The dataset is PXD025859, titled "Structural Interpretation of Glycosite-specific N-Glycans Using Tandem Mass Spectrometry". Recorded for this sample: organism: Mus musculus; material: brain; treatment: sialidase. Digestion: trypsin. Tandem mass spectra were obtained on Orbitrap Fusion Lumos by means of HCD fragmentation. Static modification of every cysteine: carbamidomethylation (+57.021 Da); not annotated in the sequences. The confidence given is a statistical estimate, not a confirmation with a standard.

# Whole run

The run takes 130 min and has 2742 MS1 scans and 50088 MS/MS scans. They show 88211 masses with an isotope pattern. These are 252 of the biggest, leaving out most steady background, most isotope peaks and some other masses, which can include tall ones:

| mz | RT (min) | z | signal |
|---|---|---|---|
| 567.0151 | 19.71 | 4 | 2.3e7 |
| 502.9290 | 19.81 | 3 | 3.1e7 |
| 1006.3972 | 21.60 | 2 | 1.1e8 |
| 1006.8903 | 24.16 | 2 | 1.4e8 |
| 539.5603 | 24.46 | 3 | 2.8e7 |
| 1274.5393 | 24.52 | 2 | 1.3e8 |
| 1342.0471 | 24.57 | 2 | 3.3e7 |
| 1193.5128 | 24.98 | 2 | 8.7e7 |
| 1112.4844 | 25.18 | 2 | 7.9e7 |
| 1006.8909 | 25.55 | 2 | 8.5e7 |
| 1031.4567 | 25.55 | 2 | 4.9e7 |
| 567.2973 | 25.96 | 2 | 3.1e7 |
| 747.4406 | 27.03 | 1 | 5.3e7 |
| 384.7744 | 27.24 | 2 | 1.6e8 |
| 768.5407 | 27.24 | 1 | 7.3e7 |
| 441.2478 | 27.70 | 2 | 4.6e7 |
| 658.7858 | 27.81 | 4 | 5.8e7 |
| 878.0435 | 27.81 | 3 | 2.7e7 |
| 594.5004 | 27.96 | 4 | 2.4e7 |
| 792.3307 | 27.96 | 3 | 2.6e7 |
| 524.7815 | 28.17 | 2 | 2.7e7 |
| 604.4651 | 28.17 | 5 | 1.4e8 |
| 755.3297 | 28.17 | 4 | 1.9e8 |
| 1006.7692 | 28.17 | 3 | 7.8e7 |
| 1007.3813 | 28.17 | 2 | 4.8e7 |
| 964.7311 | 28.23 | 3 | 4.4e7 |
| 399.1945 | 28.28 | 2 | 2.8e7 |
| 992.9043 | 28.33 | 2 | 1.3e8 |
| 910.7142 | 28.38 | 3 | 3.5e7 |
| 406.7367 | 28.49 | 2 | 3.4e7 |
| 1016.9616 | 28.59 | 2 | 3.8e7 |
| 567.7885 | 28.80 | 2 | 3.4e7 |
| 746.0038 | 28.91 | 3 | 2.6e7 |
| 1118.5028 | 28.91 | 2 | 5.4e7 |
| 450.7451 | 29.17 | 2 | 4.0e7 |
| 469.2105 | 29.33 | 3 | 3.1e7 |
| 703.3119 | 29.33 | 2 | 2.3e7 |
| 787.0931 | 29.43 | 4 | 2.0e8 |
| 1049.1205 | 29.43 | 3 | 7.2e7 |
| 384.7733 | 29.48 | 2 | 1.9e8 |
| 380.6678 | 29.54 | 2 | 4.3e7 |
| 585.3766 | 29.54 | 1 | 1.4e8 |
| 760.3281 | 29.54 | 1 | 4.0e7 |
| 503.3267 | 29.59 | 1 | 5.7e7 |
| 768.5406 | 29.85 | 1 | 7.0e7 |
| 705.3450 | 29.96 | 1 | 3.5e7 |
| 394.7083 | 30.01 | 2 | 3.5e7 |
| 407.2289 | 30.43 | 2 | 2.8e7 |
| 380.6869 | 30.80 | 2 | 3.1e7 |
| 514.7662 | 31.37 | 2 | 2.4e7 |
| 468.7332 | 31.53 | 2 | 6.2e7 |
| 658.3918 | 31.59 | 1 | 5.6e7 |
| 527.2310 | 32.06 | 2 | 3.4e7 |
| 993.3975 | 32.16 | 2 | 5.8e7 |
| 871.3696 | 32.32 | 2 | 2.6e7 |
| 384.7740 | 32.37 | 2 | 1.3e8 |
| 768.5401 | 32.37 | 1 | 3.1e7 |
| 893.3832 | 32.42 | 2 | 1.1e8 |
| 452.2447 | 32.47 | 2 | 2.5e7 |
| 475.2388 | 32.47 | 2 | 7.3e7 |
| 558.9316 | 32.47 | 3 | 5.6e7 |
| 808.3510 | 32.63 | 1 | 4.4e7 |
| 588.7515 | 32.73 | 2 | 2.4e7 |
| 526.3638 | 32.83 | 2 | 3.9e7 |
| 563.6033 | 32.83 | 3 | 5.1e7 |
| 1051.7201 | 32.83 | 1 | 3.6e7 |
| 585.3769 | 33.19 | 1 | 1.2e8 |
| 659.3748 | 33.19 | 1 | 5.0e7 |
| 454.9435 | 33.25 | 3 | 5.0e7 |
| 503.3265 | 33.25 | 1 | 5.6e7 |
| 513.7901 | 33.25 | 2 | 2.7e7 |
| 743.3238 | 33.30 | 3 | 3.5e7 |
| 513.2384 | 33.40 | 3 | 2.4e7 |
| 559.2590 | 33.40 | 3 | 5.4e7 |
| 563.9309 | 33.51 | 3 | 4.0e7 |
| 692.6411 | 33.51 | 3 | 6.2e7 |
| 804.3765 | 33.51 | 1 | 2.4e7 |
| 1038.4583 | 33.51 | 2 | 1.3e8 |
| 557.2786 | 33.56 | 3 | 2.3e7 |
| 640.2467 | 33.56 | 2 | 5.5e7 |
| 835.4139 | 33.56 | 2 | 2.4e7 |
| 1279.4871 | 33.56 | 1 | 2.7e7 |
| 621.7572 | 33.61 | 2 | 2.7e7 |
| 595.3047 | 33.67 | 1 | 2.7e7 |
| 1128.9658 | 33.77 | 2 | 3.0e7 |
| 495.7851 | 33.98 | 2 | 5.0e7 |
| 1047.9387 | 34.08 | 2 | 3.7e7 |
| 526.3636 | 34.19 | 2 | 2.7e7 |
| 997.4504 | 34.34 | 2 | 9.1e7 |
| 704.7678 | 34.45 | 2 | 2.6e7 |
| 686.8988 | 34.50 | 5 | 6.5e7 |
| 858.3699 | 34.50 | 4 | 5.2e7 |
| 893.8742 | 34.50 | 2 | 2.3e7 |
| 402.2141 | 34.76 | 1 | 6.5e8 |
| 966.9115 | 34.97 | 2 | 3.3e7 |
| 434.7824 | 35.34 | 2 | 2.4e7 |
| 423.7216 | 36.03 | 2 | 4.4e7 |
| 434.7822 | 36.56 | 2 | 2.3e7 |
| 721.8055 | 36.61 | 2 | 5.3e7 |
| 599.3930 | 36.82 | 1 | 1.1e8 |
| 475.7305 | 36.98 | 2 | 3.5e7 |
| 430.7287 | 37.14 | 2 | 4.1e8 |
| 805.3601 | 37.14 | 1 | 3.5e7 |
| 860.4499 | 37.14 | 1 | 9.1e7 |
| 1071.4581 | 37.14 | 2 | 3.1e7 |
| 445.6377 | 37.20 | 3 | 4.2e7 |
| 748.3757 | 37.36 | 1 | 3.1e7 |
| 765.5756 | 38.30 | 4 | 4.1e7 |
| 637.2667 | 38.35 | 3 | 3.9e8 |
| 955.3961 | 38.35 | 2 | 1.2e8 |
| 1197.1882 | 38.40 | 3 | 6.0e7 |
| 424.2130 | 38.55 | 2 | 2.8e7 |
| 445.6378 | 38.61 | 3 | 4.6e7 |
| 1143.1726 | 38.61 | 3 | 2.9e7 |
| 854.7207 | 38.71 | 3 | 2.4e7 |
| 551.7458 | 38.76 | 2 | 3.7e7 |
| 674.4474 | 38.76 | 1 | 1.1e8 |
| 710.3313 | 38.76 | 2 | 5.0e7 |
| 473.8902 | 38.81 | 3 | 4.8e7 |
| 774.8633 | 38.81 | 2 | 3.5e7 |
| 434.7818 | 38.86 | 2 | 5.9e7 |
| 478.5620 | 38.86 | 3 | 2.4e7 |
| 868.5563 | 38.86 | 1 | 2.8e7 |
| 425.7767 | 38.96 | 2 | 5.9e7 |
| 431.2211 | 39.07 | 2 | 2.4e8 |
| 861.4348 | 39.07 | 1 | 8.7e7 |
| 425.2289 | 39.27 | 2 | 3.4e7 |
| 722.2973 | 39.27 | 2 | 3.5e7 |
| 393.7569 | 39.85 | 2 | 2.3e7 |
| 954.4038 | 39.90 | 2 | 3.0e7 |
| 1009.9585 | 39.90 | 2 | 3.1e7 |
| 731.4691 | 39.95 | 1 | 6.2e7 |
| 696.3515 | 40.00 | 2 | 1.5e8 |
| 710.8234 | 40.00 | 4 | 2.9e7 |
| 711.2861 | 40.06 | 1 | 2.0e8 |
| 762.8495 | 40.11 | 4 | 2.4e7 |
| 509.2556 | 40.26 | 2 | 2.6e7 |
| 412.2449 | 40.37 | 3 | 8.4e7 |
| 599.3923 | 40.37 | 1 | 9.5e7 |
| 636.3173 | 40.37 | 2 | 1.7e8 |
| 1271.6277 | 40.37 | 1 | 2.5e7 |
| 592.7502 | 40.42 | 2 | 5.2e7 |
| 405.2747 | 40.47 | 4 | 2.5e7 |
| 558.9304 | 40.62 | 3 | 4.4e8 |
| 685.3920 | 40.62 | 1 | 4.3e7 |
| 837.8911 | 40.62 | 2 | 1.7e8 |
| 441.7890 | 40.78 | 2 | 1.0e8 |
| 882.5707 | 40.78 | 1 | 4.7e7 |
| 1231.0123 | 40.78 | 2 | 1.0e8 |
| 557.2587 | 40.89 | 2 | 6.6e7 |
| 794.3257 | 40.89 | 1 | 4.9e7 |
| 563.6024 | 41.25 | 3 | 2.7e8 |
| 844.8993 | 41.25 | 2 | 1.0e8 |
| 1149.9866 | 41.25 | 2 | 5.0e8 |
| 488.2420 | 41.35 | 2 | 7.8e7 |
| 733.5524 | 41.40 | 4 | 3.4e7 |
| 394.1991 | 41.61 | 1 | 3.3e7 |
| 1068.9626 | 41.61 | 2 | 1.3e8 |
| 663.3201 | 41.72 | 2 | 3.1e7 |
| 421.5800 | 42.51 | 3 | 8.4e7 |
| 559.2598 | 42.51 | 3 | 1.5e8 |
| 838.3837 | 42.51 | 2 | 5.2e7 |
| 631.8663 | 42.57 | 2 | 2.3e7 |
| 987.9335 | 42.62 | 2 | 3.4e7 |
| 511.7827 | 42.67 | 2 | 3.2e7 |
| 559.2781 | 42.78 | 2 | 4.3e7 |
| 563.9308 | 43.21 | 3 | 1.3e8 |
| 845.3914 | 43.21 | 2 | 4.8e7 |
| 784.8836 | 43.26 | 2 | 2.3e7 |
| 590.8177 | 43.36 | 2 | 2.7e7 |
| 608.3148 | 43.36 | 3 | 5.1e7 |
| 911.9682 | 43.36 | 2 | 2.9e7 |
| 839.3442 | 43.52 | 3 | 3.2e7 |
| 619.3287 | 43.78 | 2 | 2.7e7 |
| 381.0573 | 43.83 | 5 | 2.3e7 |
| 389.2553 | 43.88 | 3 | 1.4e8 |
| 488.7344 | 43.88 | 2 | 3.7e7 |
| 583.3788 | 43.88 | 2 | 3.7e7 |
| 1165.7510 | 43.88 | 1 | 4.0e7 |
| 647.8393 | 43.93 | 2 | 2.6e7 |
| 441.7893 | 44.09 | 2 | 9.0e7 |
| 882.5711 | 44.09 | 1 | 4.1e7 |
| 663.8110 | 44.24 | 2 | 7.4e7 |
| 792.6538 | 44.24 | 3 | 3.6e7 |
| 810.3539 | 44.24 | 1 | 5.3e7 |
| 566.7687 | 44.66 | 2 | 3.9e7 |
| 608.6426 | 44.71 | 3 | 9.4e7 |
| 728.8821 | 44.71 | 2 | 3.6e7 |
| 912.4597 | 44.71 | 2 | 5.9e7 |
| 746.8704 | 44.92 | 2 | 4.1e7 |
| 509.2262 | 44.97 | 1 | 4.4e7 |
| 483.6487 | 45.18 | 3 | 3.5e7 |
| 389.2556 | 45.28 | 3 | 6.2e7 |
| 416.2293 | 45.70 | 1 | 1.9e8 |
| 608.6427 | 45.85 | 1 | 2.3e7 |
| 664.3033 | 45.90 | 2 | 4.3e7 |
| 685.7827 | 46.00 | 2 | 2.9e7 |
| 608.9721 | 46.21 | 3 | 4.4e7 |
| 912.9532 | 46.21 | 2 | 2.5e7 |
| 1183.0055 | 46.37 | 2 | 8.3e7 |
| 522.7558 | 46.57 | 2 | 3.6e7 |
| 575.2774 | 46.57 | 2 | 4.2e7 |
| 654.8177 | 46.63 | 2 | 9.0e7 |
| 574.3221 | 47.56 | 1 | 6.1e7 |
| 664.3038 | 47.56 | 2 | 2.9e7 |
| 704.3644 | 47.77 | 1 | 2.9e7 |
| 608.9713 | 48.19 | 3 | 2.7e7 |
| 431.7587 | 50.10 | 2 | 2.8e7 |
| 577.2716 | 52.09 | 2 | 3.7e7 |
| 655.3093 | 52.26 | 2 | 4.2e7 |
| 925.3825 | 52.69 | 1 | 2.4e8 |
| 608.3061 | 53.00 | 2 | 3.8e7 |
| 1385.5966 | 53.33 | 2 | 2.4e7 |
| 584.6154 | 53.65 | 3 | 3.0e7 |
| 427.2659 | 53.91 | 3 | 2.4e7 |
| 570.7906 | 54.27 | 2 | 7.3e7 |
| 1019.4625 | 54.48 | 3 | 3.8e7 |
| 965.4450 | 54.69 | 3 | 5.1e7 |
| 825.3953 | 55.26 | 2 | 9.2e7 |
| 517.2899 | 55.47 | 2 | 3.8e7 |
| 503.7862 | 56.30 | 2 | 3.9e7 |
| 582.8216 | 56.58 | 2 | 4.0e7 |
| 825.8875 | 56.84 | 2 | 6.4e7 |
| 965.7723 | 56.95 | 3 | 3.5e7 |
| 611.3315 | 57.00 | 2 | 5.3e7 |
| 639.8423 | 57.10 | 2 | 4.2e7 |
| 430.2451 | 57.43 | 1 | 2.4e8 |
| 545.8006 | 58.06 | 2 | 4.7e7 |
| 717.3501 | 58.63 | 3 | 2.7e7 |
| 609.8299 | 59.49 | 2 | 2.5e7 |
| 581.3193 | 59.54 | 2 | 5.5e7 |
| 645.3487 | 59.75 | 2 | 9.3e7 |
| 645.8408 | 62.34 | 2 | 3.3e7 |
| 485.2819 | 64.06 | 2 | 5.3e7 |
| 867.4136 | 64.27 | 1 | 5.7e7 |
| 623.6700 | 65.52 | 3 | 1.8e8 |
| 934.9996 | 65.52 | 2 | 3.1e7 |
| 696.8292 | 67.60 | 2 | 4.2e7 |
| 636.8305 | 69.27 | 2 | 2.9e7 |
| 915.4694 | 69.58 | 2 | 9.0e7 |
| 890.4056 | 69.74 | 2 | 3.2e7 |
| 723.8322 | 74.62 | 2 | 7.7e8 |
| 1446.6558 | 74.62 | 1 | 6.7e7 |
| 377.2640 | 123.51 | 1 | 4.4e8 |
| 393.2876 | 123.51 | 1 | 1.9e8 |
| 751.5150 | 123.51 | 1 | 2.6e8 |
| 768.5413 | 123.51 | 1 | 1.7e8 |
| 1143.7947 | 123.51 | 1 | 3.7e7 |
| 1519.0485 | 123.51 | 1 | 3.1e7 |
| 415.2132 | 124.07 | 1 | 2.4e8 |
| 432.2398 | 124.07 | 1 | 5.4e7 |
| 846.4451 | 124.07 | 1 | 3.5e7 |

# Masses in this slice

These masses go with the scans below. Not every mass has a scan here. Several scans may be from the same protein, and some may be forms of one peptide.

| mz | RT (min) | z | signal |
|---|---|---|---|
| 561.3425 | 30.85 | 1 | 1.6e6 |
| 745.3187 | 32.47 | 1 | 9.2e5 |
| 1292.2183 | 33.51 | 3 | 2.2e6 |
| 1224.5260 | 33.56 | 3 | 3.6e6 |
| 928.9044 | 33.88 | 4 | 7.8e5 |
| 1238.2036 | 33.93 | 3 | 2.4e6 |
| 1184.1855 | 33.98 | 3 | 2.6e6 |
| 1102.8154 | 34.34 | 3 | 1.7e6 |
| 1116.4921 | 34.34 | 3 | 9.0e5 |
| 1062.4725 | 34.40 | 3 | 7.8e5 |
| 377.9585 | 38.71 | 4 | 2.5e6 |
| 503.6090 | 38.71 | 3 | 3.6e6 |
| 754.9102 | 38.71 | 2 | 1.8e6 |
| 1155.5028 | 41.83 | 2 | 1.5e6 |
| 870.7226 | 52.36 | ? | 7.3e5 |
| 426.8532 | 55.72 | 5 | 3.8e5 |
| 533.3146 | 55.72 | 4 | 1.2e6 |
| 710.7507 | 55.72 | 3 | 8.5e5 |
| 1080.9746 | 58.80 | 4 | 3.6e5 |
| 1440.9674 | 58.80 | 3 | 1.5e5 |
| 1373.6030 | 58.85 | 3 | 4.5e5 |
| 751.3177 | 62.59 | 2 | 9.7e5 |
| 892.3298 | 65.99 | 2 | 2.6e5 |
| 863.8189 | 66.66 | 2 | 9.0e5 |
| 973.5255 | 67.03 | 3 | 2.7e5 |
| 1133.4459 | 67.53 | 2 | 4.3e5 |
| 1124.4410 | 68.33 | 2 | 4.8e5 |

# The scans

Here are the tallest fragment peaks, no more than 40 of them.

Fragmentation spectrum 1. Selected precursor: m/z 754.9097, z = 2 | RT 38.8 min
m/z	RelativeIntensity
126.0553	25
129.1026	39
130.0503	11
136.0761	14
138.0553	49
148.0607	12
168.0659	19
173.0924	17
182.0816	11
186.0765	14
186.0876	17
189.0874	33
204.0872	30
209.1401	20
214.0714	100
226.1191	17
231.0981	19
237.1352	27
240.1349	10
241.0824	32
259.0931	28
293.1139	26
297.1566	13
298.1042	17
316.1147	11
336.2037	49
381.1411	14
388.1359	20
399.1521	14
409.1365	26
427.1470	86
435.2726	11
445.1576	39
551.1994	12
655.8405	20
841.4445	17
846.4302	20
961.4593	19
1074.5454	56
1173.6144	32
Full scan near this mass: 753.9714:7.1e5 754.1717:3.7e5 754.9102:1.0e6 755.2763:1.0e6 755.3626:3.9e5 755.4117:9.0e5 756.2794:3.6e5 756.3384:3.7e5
What it could be:
  VVHVIDIDRGEEK	0.90
Fragment assignments: 129.1026 -> y1-H2O; 336.2037 -> b3; 435.2726 -> b4; 655.8405 -> y11(2+); 846.4302 -> y7; 961.4593 -> y8; 1074.5454 -> y9; 1173.6144 -> y10

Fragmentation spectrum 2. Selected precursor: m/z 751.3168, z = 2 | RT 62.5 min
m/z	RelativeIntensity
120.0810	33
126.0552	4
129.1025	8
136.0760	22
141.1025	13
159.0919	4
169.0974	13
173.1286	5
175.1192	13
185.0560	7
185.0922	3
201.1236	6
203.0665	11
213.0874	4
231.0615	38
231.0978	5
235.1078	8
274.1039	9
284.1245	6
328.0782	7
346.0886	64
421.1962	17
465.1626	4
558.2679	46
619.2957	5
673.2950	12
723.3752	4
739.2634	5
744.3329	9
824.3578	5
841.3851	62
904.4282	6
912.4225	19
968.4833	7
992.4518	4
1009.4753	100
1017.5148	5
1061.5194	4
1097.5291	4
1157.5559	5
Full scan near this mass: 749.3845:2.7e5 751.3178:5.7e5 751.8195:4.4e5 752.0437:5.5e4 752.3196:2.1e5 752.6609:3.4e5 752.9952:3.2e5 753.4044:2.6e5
What it could be:
  DDDFPAPADGYYR	0.99
Fragment assignments: 120.0810 -> imm F; 136.0760 -> imm Y; 141.1025 -> PA-CO internal; 169.0974 -> PA internal; 175.1192 -> y1; 203.0665 -> a2; 231.0615 -> b2; 284.1245 -> PAD internal; 328.0782 -> b3-H2O; 346.0886 -> b3; 421.1962 -> y7(2+); 558.2679 -> y4; 673.2950 -> y5; 744.3329 -> y6; 824.3578 -> y7-NH3; 841.3851 -> y7; 912.4225 -> y8; 992.4518 -> y9-NH3; 1009.4753 -> y9

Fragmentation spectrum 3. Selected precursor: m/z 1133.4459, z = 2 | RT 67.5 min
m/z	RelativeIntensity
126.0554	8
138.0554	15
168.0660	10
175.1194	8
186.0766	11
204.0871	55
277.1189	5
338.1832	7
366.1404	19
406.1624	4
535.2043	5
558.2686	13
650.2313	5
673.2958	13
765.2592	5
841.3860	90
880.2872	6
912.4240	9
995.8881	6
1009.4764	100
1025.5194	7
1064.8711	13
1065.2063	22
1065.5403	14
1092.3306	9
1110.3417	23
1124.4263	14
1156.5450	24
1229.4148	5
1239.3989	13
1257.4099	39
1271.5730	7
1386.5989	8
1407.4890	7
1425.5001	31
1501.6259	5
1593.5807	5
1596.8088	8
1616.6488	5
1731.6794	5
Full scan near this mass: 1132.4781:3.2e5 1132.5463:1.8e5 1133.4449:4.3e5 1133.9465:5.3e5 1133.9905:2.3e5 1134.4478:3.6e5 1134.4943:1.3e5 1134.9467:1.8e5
Against scan 2, this peptide measures about 764.26 Da heavier. Shared peaks include scan 2's y1, y4, y5, y7, y8 and y9. Shifted by that mass: that scan's b3 to 1110.3417 (b9 here).
What it could be:
  FEEEDDDDDFPAPADGYYR	0.99
Fragment assignments: 175.1194 -> y1; 277.1189 -> b2; 338.1832 -> y2; 406.1624 -> b3; 535.2043 -> b4; 558.2686 -> y4; 650.2313 -> b5; 673.2958 -> y5; 765.2592 -> b6; 841.3860 -> y7; 880.2872 -> b7; 912.4240 -> y8; 1009.4764 -> y9; 1092.3306 -> b9-H2O; 1110.3417 -> b9; 1156.5450 -> y10; 1229.4148 -> a10; 1239.3989 -> b10-H2O; 1257.4099 -> b10; 1271.5730 -> y11; 1386.5989 -> y12; 1407.4890 -> b12-H2O; 1425.5001 -> b12; 1501.6259 -> y13; 1593.5807 -> b14; 1616.6488 -> y14; 1731.6794 -> y15

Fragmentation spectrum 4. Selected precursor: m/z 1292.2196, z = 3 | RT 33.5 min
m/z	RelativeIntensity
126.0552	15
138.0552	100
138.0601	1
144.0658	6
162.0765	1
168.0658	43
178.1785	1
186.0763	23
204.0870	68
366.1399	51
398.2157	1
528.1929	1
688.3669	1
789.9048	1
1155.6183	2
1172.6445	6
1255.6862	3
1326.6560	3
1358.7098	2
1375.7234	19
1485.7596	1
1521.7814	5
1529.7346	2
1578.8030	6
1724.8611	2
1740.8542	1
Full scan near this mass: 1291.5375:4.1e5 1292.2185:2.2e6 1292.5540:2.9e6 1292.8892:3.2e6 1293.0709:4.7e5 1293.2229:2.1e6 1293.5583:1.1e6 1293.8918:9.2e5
What it could be: not identified

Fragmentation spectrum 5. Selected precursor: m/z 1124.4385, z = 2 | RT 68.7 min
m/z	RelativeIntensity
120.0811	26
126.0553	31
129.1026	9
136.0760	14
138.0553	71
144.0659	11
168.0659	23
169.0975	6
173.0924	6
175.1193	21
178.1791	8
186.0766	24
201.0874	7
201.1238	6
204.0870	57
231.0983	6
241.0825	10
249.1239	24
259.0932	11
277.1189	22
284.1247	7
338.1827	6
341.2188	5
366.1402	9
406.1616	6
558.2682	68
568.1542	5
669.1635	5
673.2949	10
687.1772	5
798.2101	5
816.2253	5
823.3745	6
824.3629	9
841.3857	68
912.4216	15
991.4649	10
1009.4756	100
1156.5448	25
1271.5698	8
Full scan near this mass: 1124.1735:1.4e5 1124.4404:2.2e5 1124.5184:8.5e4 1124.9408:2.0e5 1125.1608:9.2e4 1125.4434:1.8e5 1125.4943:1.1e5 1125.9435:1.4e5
What it could be:
  FEEEDDD(-h2o)DDFPAPADGYYR	0.20
  FEEED(-h2o)DDDDFPAPADGYYR	0.20
  FEEEDD(-h2o)DDDFPAPADGYYR	0.20
  FEEEDDDD(-h2o)DFPAPADGYYR	0.20
Too few site-determining ions to place the modification firmly.
Fragment assignments (first sequence): 120.0811 -> imm F; 136.0760 -> imm Y; 169.0975 -> PA internal; 175.1193 -> y1; 231.0983 -> EE-CO internal; 241.0825 -> EE-H2O internal; 249.1239 -> a2; 259.0932 -> EE internal; 277.1189 -> b2; 284.1247 -> PAD internal; 338.1827 -> y2; 406.1616 -> b3; 558.2682 -> y4; 673.2949 -> y5; 823.3745 -> y7-H2O; 824.3629 -> y7-NH3; 841.3857 -> y7; 912.4216 -> y8; 991.4649 -> y9-H2O; 1009.4756 -> y9; 1156.5448 -> y10; 1271.5698 -> y11

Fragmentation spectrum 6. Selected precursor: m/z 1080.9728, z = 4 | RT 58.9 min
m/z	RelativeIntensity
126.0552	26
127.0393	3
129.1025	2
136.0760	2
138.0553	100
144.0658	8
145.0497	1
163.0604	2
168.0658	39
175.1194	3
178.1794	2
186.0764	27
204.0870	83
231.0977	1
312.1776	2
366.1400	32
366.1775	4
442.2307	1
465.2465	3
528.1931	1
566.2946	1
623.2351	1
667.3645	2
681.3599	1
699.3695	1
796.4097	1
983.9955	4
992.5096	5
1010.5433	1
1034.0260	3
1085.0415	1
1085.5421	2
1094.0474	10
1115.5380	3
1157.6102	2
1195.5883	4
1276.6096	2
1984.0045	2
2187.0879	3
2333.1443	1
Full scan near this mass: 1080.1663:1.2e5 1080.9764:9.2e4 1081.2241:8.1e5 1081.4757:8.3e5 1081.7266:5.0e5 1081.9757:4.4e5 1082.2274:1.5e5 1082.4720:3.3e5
What it could be:
  VEHVTFN(HexNAc6Hex6Fuc1)FTLENQIHR	0.90
Fragment assignments: 138.0553 -> HexNAc fragment; 144.0658 -> HexNAc fragment; 168.0658 -> HexNAc-2H2O; 175.1194 -> y1; 186.0764 -> HexNAc-H2O; 204.0870 -> HexNAc; 312.1776 -> y2; 366.1400 -> HexHexNAc; 366.1775 -> b3; 465.2465 -> b4; 528.1931 -> Hex2HexNAc; 566.2946 -> b5; 667.3645 -> y5; 796.4097 -> y6; 1010.5433 -> y8; 1094.0474 -> Y1(2+); 1157.6102 -> y9; 1195.5883 -> Y2(2+); 1276.6096 -> Y3(2+); 1984.0045 -> Y0; 2187.0879 -> Y1; 2333.1443 -> Y1+Fuc

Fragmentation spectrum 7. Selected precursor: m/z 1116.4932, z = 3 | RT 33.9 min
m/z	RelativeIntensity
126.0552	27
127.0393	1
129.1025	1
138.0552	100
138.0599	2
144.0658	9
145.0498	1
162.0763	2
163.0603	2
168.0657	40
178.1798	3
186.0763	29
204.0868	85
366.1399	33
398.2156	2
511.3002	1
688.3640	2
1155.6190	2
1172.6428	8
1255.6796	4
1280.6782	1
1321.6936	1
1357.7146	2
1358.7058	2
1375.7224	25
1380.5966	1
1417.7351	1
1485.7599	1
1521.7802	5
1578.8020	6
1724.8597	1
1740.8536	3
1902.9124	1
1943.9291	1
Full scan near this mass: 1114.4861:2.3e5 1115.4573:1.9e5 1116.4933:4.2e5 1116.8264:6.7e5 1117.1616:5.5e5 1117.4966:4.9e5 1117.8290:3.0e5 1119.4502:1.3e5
What it could be:
  LVNSTFLHNK carrying about 2175 Da of N-glycan of unsettled composition	0.90
Fragment assignments: 129.1025 -> y1-H2O; 138.0552 -> HexNAc fragment; 144.0658 -> HexNAc fragment; 168.0657 -> HexNAc-2H2O; 186.0763 -> HexNAc-H2O; 204.0868 -> HexNAc; 366.1399 -> HexHexNAc; 398.2156 -> y3; 511.3002 -> y4; 688.3640 -> Y1(2+); 1172.6428 -> Y0; 1375.7224 -> Y1; 1521.7802 -> Y1+Fuc; 1578.8020 -> Y2; 1724.8597 -> Y2+Fuc; 1740.8536 -> Y3; 1902.9124 -> Y4

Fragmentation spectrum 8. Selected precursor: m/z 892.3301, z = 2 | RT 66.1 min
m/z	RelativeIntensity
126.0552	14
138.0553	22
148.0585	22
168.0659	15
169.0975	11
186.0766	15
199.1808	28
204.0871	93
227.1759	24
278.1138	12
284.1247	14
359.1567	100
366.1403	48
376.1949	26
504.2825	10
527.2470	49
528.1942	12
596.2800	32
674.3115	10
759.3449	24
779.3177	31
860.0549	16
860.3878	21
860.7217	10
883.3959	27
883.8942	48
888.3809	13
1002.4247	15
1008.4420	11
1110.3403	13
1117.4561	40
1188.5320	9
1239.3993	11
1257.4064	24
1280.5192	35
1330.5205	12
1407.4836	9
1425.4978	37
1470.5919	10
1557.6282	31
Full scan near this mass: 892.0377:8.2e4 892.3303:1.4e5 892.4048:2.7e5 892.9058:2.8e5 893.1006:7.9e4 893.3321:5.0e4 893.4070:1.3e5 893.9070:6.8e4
Relative to scan 3, this peptide measures about 482.23 Da lighter. The peaks in common include that scan's b9, b10 and b12. Shifted by that mass: scan 3's y7 to 359.1567 (y4 here), y9 to 527.2470 (y6 here), y10 to 674.3115 (y7 here).
What it could be:
  FEEEDDDDDFPAPADG	0.60
Fragment assignments: 284.1247 -> PAD internal; 359.1567 -> y4; 527.2470 -> y6; 674.3115 -> y7; 1110.3403 -> b9; 1239.3993 -> b10-H2O; 1257.4064 -> b10; 1407.4836 -> b12-H2O; 1425.4978 -> b12

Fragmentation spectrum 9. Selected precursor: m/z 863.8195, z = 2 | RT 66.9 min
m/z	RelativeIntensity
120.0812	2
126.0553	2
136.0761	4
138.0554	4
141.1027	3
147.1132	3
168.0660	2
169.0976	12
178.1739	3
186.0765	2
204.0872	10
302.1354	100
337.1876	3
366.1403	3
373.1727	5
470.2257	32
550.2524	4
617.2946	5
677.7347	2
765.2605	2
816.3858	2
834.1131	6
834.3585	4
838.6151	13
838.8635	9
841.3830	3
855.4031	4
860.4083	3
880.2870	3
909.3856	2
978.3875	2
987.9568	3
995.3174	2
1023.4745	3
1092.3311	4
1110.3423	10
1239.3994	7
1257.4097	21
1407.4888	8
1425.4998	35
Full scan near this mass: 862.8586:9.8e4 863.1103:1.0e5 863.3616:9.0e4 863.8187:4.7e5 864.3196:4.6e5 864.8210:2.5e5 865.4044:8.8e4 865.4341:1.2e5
Against scan 3, the neutral mass is about 539.25 Da lighter. The peaks in common include scan 3's b6, b7, b9, b10 and b12. Shifted by that mass: scan 3's y7 to 302.1354 (y3 here), y8 to 373.1727 (y4 here), y9 to 470.2257 (y5 here), y10 to 617.2946 (y6 here).
What it could be:
  FEEEDDDDDFPAPAD	0.99
Fragment assignments: 120.0812 -> imm F; 141.1027 -> PA-CO internal; 169.0976 -> PA internal; 302.1354 -> y3; 337.1876 -> PAPA internal; 373.1727 -> y4; 470.2257 -> y5; 617.2946 -> y6; 765.2605 -> b6; 880.2870 -> b7; 995.3174 -> b8; 1092.3311 -> b9-H2O; 1110.3423 -> b9; 1239.3994 -> b10-H2O; 1257.4097 -> b10; 1407.4888 -> b12-H2O; 1425.4998 -> b12

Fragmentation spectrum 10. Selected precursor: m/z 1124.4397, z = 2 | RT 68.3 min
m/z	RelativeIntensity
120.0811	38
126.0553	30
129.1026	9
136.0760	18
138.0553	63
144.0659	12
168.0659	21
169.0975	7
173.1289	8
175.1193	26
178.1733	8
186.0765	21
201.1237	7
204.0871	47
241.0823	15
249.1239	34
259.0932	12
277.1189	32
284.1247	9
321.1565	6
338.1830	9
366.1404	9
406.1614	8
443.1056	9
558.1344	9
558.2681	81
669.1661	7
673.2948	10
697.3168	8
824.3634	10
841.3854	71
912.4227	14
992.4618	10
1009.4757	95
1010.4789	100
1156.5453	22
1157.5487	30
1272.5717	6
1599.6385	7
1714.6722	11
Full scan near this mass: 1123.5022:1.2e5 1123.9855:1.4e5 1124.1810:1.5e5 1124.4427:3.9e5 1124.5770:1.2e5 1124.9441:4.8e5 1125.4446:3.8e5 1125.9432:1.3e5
What it could be:
  FEEED(-h2o)DDDDFPAPADGYYR	0.20
  FEEEDDD(-h2o)DDFPAPADGYYR	0.15
  FEEEDD(-h2o)DDDFPAPADGYYR	0.15
  FEEEDDDD(-h2o)DFPAPADGYYR	0.15
Too few site-determining ions to place the modification firmly.
Fragment assignments (first sequence): 120.0811 -> imm F; 136.0760 -> imm Y; 169.0975 -> PA internal; 175.1193 -> y1; 241.0823 -> EE-H2O internal; 249.1239 -> a2; 259.0932 -> EE internal; 277.1189 -> b2; 284.1247 -> PAD internal; 321.1565 -> y2-NH3; 338.1830 -> y2; 406.1614 -> b3; 443.1056 -> D(-h2o)DDD internal; 558.2681 -> y4; 673.2948 -> y5; 824.3634 -> y7-NH3; 841.3854 -> y7; 912.4227 -> y8; 1009.4757 -> y9; 1010.4789 -> y9 13C; 1156.5453 -> y10; 1157.5487 -> y10 13C; 1599.6385 -> y14-NH3

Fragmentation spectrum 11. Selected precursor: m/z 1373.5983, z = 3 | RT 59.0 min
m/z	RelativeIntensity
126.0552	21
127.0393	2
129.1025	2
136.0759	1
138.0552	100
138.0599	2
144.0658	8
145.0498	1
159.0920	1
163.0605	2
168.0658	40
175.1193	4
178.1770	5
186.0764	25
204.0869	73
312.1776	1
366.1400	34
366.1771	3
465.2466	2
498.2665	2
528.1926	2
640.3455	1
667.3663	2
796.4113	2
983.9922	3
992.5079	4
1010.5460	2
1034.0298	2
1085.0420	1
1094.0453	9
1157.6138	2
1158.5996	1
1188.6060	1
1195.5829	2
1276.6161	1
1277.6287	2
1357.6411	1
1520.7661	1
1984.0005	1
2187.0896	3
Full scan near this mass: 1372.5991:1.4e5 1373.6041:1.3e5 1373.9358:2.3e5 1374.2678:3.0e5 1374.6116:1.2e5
What it could be:
  VEHVTFNFTLENQIHR with an N-glycan of about 2134 Da, composition not settled, taking the precursor as the M+1 isotope peak	0.90
Fragment assignments: 138.0552 -> HexNAc fragment; 144.0658 -> HexNAc fragment; 168.0658 -> HexNAc-2H2O; 175.1193 -> y1; 186.0764 -> HexNAc-H2O; 204.0869 -> HexNAc; 312.1776 -> y2; 366.1400 -> HexHexNAc; 366.1771 -> b3; 465.2466 -> b4; 528.1926 -> Hex2HexNAc; 667.3663 -> y5; 796.4113 -> y6; 1010.5460 -> y8; 1094.0453 -> Y1(2+); 1157.6138 -> y9; 1188.6060 -> b10; 1195.5829 -> Y2(2+); 1276.6161 -> Y3(2+); 1357.6411 -> Y4(2+); 1984.0005 -> Y0; 2187.0896 -> Y1

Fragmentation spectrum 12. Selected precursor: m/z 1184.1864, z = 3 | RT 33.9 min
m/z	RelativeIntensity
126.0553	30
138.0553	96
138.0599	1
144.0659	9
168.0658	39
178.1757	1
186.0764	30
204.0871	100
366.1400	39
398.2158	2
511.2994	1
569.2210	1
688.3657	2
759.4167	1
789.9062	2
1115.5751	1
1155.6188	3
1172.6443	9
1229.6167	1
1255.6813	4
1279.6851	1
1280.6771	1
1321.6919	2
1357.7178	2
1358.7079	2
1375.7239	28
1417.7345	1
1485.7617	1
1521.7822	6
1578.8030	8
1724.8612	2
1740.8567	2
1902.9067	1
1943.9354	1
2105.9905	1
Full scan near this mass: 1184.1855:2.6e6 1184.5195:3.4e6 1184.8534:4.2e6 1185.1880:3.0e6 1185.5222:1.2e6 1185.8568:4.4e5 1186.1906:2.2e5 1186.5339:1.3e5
What it could be:
  LVN(HexNAc7Hex5Fuc1)STFLHNK	0.90
Fragment assignments: 138.0553 -> HexNAc fragment; 144.0659 -> HexNAc fragment; 168.0658 -> HexNAc-2H2O; 186.0764 -> HexNAc-H2O; 204.0871 -> HexNAc; 366.1400 -> HexHexNAc; 398.2158 -> y3; 511.2994 -> y4; 688.3657 -> Y1(2+); 759.4167 -> y6; 789.9062 -> Y2(2+); 1172.6443 -> Y0; 1375.7239 -> Y1; 1521.7822 -> Y1+Fuc; 1578.8030 -> Y2; 1724.8612 -> Y2+Fuc; 1740.8567 -> Y3; 1902.9067 -> Y4

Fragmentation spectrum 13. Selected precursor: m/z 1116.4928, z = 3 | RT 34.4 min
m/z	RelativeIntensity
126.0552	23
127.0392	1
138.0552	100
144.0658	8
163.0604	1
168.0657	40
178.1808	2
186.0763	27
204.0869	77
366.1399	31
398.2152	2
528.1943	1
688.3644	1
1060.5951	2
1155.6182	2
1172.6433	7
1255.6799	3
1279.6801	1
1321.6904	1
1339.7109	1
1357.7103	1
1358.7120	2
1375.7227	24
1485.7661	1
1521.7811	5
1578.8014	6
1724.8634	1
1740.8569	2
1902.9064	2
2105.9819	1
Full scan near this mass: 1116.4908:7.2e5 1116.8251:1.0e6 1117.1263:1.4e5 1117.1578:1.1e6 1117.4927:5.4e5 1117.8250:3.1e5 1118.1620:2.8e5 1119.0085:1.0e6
What it could be: not identified

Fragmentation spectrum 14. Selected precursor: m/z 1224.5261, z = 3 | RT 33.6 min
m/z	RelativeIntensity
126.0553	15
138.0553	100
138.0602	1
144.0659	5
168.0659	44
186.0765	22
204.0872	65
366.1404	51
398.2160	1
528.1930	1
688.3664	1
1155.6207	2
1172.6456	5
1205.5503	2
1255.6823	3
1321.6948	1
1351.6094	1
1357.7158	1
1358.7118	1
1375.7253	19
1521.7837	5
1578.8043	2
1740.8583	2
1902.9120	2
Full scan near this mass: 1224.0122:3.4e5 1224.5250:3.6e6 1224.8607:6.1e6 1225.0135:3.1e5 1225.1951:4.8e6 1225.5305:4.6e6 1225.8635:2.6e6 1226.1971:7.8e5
What it could be: no reliable match

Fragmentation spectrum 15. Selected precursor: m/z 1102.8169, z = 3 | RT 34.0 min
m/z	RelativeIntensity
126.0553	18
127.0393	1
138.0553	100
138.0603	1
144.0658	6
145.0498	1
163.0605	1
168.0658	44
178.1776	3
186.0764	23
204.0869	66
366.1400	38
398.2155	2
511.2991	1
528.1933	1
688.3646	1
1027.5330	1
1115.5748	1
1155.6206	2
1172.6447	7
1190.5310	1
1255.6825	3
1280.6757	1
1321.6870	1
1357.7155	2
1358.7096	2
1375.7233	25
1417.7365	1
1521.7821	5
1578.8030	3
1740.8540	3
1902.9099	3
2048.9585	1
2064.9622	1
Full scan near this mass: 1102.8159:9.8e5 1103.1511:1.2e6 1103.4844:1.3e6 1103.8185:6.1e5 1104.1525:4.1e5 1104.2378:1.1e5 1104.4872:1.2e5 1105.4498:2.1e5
What it could be:
  LVN(HexNAc5Hex6Fuc1)STFLHNK	0.90
Fragment assignments: 138.0553 -> HexNAc fragment; 144.0658 -> HexNAc fragment; 168.0658 -> HexNAc-2H2O; 186.0764 -> HexNAc-H2O; 204.0869 -> HexNAc; 366.1400 -> HexHexNAc; 398.2155 -> y3; 511.2991 -> y4; 528.1933 -> Hex2HexNAc; 688.3646 -> Y1(2+); 1172.6447 -> Y0; 1375.7233 -> Y1; 1521.7821 -> Y1+Fuc; 1578.8030 -> Y2; 1740.8540 -> Y3; 1902.9099 -> Y4; 2064.9622 -> Y5

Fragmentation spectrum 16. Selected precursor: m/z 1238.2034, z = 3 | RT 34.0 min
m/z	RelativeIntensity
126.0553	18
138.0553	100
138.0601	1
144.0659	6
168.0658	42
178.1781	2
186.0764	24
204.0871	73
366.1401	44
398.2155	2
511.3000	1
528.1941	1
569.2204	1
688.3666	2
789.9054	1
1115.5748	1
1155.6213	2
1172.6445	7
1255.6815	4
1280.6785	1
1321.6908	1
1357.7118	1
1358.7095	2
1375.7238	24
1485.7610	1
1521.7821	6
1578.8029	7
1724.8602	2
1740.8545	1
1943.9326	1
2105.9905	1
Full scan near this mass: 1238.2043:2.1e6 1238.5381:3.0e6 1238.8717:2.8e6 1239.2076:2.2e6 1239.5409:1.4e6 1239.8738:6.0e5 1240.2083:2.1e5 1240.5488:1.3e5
What it could be:
  LVN(HexNAc7Hex6Fuc1)STFLHNK	0.90
Fragment assignments: 138.0553 -> HexNAc fragment; 144.0659 -> HexNAc fragment; 168.0658 -> HexNAc-2H2O; 186.0764 -> HexNAc-H2O; 204.0871 -> HexNAc; 366.1401 -> HexHexNAc; 398.2155 -> y3; 511.3000 -> y4; 528.1941 -> Hex2HexNAc; 688.3666 -> Y1(2+); 789.9054 -> Y2(2+); 1172.6445 -> Y0; 1375.7238 -> Y1; 1521.7821 -> Y1+Fuc; 1578.8029 -> Y2; 1724.8602 -> Y2+Fuc; 1740.8545 -> Y3

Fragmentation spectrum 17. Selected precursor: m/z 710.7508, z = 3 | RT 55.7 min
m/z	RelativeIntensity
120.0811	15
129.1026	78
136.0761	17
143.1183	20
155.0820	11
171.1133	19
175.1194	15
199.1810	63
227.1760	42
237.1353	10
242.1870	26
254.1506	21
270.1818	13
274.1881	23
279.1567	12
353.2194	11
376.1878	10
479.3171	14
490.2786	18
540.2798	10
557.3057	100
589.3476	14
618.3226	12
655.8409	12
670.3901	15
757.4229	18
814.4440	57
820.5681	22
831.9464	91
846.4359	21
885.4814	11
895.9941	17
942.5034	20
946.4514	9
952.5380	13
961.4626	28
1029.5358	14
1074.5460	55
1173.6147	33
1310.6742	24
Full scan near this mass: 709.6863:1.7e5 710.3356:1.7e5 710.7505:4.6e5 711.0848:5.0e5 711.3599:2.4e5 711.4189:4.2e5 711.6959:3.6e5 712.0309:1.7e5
Compared with scan 1, this peptide measures about 621.43 Da heavier. The peaks in common include scan 1's y7, y8, y9, y10 and y11(2+).
What it could be:
  LILKPGVVHVIDIDRGEEK	0.99
Fragment assignments: 129.1026 -> y1-H2O; 155.0820 -> PG internal; 199.1810 -> a2; 227.1760 -> b2; 237.1353 -> VH internal; 242.1870 -> LK internal; 254.1506 -> PGV internal; 353.2194 -> PGVV internal; 479.3171 -> b9(2+); 490.2786 -> PGVVH internal; 589.3476 -> PGVVHV internal; 618.3226 -> y5; 655.8409 -> y11(2+); 820.5681 -> b8; 831.9464 -> y15(2+); 846.4359 -> y7; 895.9941 -> y16(2+); 952.5380 -> y17(2+); 961.4626 -> y8; 1074.5460 -> y9; 1173.6147 -> y10; 1310.6742 -> y11

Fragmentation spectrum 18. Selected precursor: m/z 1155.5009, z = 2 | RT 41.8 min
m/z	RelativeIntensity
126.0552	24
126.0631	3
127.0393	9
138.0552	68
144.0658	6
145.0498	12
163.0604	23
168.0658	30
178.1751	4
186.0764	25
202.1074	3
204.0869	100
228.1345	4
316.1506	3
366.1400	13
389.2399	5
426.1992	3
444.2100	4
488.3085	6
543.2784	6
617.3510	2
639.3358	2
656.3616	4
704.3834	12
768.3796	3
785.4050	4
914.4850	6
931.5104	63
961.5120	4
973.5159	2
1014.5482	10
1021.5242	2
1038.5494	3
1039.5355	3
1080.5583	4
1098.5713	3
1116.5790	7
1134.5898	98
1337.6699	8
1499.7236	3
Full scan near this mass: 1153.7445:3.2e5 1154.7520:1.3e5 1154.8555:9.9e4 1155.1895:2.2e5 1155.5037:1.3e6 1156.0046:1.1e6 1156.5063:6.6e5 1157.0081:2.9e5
What it could be:
  N(HexNAc2Hex6)LSDLLEK	0.90
Fragment assignments: 138.0552 -> HexNAc fragment; 144.0658 -> HexNAc fragment; 168.0658 -> HexNAc-2H2O; 186.0764 -> HexNAc-H2O; 204.0869 -> HexNAc; 228.1345 -> b2; 316.1506 -> LSD internal; 366.1400 -> HexHexNAc; 389.2399 -> y3; 543.2784 -> b5; 617.3510 -> y5; 639.3358 -> b6-NH3; 656.3616 -> b6; 704.3834 -> y6; 768.3796 -> b7-NH3; 785.4050 -> b7; 931.5104 -> Y0; 1134.5898 -> Y1; 1337.6699 -> Y2; 1499.7236 -> Y3

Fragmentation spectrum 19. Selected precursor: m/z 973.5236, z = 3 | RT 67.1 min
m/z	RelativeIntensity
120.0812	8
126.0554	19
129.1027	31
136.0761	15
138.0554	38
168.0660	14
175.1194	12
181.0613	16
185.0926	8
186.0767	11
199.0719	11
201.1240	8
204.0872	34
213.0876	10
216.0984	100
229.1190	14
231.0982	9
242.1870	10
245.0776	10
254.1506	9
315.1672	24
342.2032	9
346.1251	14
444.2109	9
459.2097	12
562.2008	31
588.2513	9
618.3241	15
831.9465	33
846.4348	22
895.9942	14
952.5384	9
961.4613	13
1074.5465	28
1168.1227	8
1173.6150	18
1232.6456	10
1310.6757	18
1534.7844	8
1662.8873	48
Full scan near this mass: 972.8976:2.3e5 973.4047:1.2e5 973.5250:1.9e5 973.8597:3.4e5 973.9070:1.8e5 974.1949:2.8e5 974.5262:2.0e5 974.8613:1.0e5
Compared with scan 17, the neutral mass is about 788.32 Da heavier. Shared peaks include scan 17's y7, y8, y9, y10, y11, y15(2+), y16(2+) and y17(2+).
What it could be:
  SQVETEDLILKPGVVHVIDIDRGEEK	0.90
Fragment assignments: 129.1027 -> y1-H2O; 199.0719 -> b2-NH3; 201.1240 -> VE-CO internal; 213.0876 -> ET-H2O internal; 216.0984 -> b2; 229.1190 -> VE internal; 231.0982 -> ET internal; 242.1870 -> LK internal; 245.0776 -> ED internal; 254.1506 -> PGV internal; 315.1672 -> b3; 342.2032 -> DLI internal; 346.1251 -> TED internal; 444.2109 -> b4; 459.2097 -> VETE internal; 618.3241 -> y5; 831.9465 -> y15(2+); 846.4348 -> y7; 895.9942 -> y16(2+); 952.5384 -> y17(2+); 961.4613 -> y8; 1074.5465 -> y9; 1173.6150 -> y10; 1310.6757 -> y11; 1662.8873 -> y15

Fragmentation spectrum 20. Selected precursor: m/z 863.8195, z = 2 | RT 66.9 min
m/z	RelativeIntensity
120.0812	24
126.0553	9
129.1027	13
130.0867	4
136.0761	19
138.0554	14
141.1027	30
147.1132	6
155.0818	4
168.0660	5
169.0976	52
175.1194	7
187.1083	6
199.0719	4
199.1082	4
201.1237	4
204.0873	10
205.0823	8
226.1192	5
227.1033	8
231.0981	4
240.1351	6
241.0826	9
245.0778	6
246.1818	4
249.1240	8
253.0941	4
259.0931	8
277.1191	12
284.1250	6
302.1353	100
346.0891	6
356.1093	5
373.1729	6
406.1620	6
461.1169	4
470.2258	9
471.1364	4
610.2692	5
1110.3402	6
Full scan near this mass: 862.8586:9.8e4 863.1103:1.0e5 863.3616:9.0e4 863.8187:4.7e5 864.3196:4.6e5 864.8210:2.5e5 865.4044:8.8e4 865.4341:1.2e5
Same precursor as scan 9 and at about the same time. Shared peaks include scan 9's b9, y3, y4 and y5.
What it could be:
  FEEEDDDDDFPAPAD	0.99
Fragment assignments: 120.0812 -> imm F; 141.1027 -> PA-CO internal; 169.0976 -> PA internal; 205.0823 -> y2; 231.0981 -> EE-CO internal; 240.1351 -> APA internal; 241.0826 -> EE-H2O internal; 245.0778 -> ED internal; 249.1240 -> a2; 259.0931 -> EE internal; 277.1191 -> b2; 284.1250 -> y3-H2O; 302.1353 -> y3; 346.0891 -> DDD internal; 373.1729 -> y4; 406.1620 -> b3; 461.1169 -> DDDD internal; 470.2258 -> y5; 1110.3402 -> b9

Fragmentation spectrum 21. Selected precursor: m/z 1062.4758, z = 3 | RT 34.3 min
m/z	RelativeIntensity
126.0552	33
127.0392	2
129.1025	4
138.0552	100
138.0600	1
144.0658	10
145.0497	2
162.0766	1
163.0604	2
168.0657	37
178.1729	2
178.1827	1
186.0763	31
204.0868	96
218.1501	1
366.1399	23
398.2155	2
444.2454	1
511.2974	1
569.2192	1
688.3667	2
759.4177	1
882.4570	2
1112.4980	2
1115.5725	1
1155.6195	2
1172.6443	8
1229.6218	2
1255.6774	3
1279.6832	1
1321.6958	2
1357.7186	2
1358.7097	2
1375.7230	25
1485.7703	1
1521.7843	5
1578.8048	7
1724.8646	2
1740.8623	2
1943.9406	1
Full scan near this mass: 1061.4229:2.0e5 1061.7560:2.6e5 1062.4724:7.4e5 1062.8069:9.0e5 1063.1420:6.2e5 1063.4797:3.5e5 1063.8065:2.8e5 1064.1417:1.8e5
What it could be:
  LVNSTFLHNK with an N-glycan of about 2013 Da, composition not settled	0.90
Fragment assignments: 129.1025 -> y1-H2O; 138.0552 -> HexNAc fragment; 144.0658 -> HexNAc fragment; 168.0657 -> HexNAc-2H2O; 186.0763 -> HexNAc-H2O; 204.0868 -> HexNAc; 366.1399 -> HexHexNAc; 398.2155 -> y3; 511.2974 -> y4; 688.3667 -> Y1(2+); 759.4177 -> y6; 1172.6443 -> Y0; 1375.7230 -> Y1; 1521.7843 -> Y1+Fuc; 1578.8048 -> Y2; 1724.8646 -> Y2+Fuc; 1740.8623 -> Y3

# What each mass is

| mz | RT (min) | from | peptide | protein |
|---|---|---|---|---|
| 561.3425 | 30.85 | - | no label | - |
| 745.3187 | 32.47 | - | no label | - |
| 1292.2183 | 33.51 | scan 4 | no label | - |
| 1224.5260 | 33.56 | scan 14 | no label | - |
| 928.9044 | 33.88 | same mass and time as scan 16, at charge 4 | LVN(HexNAc7Hex6Fuc1)STFLHNK | Sv2a |
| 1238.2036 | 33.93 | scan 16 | LVN(HexNAc7Hex6Fuc1)STFLHNK | Sv2a |
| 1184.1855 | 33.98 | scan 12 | LVN(HexNAc7Hex5Fuc1)STFLHNK | Sv2a |
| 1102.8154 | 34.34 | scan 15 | LVN(HexNAc5Hex6Fuc1)STFLHNK | Sv2a |
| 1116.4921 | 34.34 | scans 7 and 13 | LVNSTFLHNK carrying about 2175 Da of N-glycan of unsettled composition | Sv2a |
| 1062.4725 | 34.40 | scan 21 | LVNSTFLHNK carrying about 2013 Da of N-glycan of unsettled composition | Sv2a |
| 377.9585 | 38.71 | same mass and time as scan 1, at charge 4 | VVHVIDIDRGEEK | Aqp4 |
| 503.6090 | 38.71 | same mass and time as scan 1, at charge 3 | VVHVIDIDRGEEK | Aqp4 |
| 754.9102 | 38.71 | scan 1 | VVHVIDIDRGEEK | Aqp4 |
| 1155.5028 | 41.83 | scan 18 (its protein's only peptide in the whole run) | N(HexNAc2Hex6)LSDLLEK | Poglut2 (or a close relative) (rests on one peptide) |
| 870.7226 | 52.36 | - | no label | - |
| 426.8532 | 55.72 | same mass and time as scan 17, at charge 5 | LILKPGVVHVIDIDRGEEK | Aqp4 |
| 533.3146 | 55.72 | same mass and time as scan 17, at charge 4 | LILKPGVVHVIDIDRGEEK | Aqp4 |
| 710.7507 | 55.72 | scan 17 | LILKPGVVHVIDIDRGEEK | Aqp4 |
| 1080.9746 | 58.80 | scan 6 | VEHVTFN(HexNAc6Hex6Fuc1)FTLENQIHR | Sv2a |
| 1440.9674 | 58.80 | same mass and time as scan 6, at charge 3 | VEHVTFN(HexNAc6Hex6Fuc1)FTLENQIHR | Sv2a |
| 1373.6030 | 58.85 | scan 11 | VEHVTFNFTLENQIHR plus an N-glycan near 2134 Da; its composition is open, taking the precursor as the M+1 isotope peak | Sv2a |
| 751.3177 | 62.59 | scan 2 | DDDFPAPADGYYR | Sv2a |
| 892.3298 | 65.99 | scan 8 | FEEEDDDDDFPAPADG (uncertain) | Sv2a, if the peptide is right |
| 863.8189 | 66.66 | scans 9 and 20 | FEEEDDDDDFPAPAD | Sv2a |
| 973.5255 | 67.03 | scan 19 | SQVETEDLILKPGVVHVIDIDRGEEK | Aqp4 |
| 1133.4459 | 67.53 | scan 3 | FEEEDDDDDFPAPADGYYR | Sv2a |
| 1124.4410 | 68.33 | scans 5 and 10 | FEEEDDD(-h2o)DDFPAPADGYYR (only a guess) | Sv2a, if the peptide is right |

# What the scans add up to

- Scans 1, 17 and 19: 3 peptides of Aquaporin-4 (Aqp4, P55088). These scans cover residues 285-310 of its 323 residues.
- Scans 2, 3, 6, 7, 9, 11, 12, 15, 16, 20 and 21: 5 peptides of Synaptic vesicle glycoprotein 2A (Sv2a, Q9JIS5). These scans cover residues 49-67, 492-507 and 571-580 of its 742 residues. Scans 5, 8 and 10 may belong here too.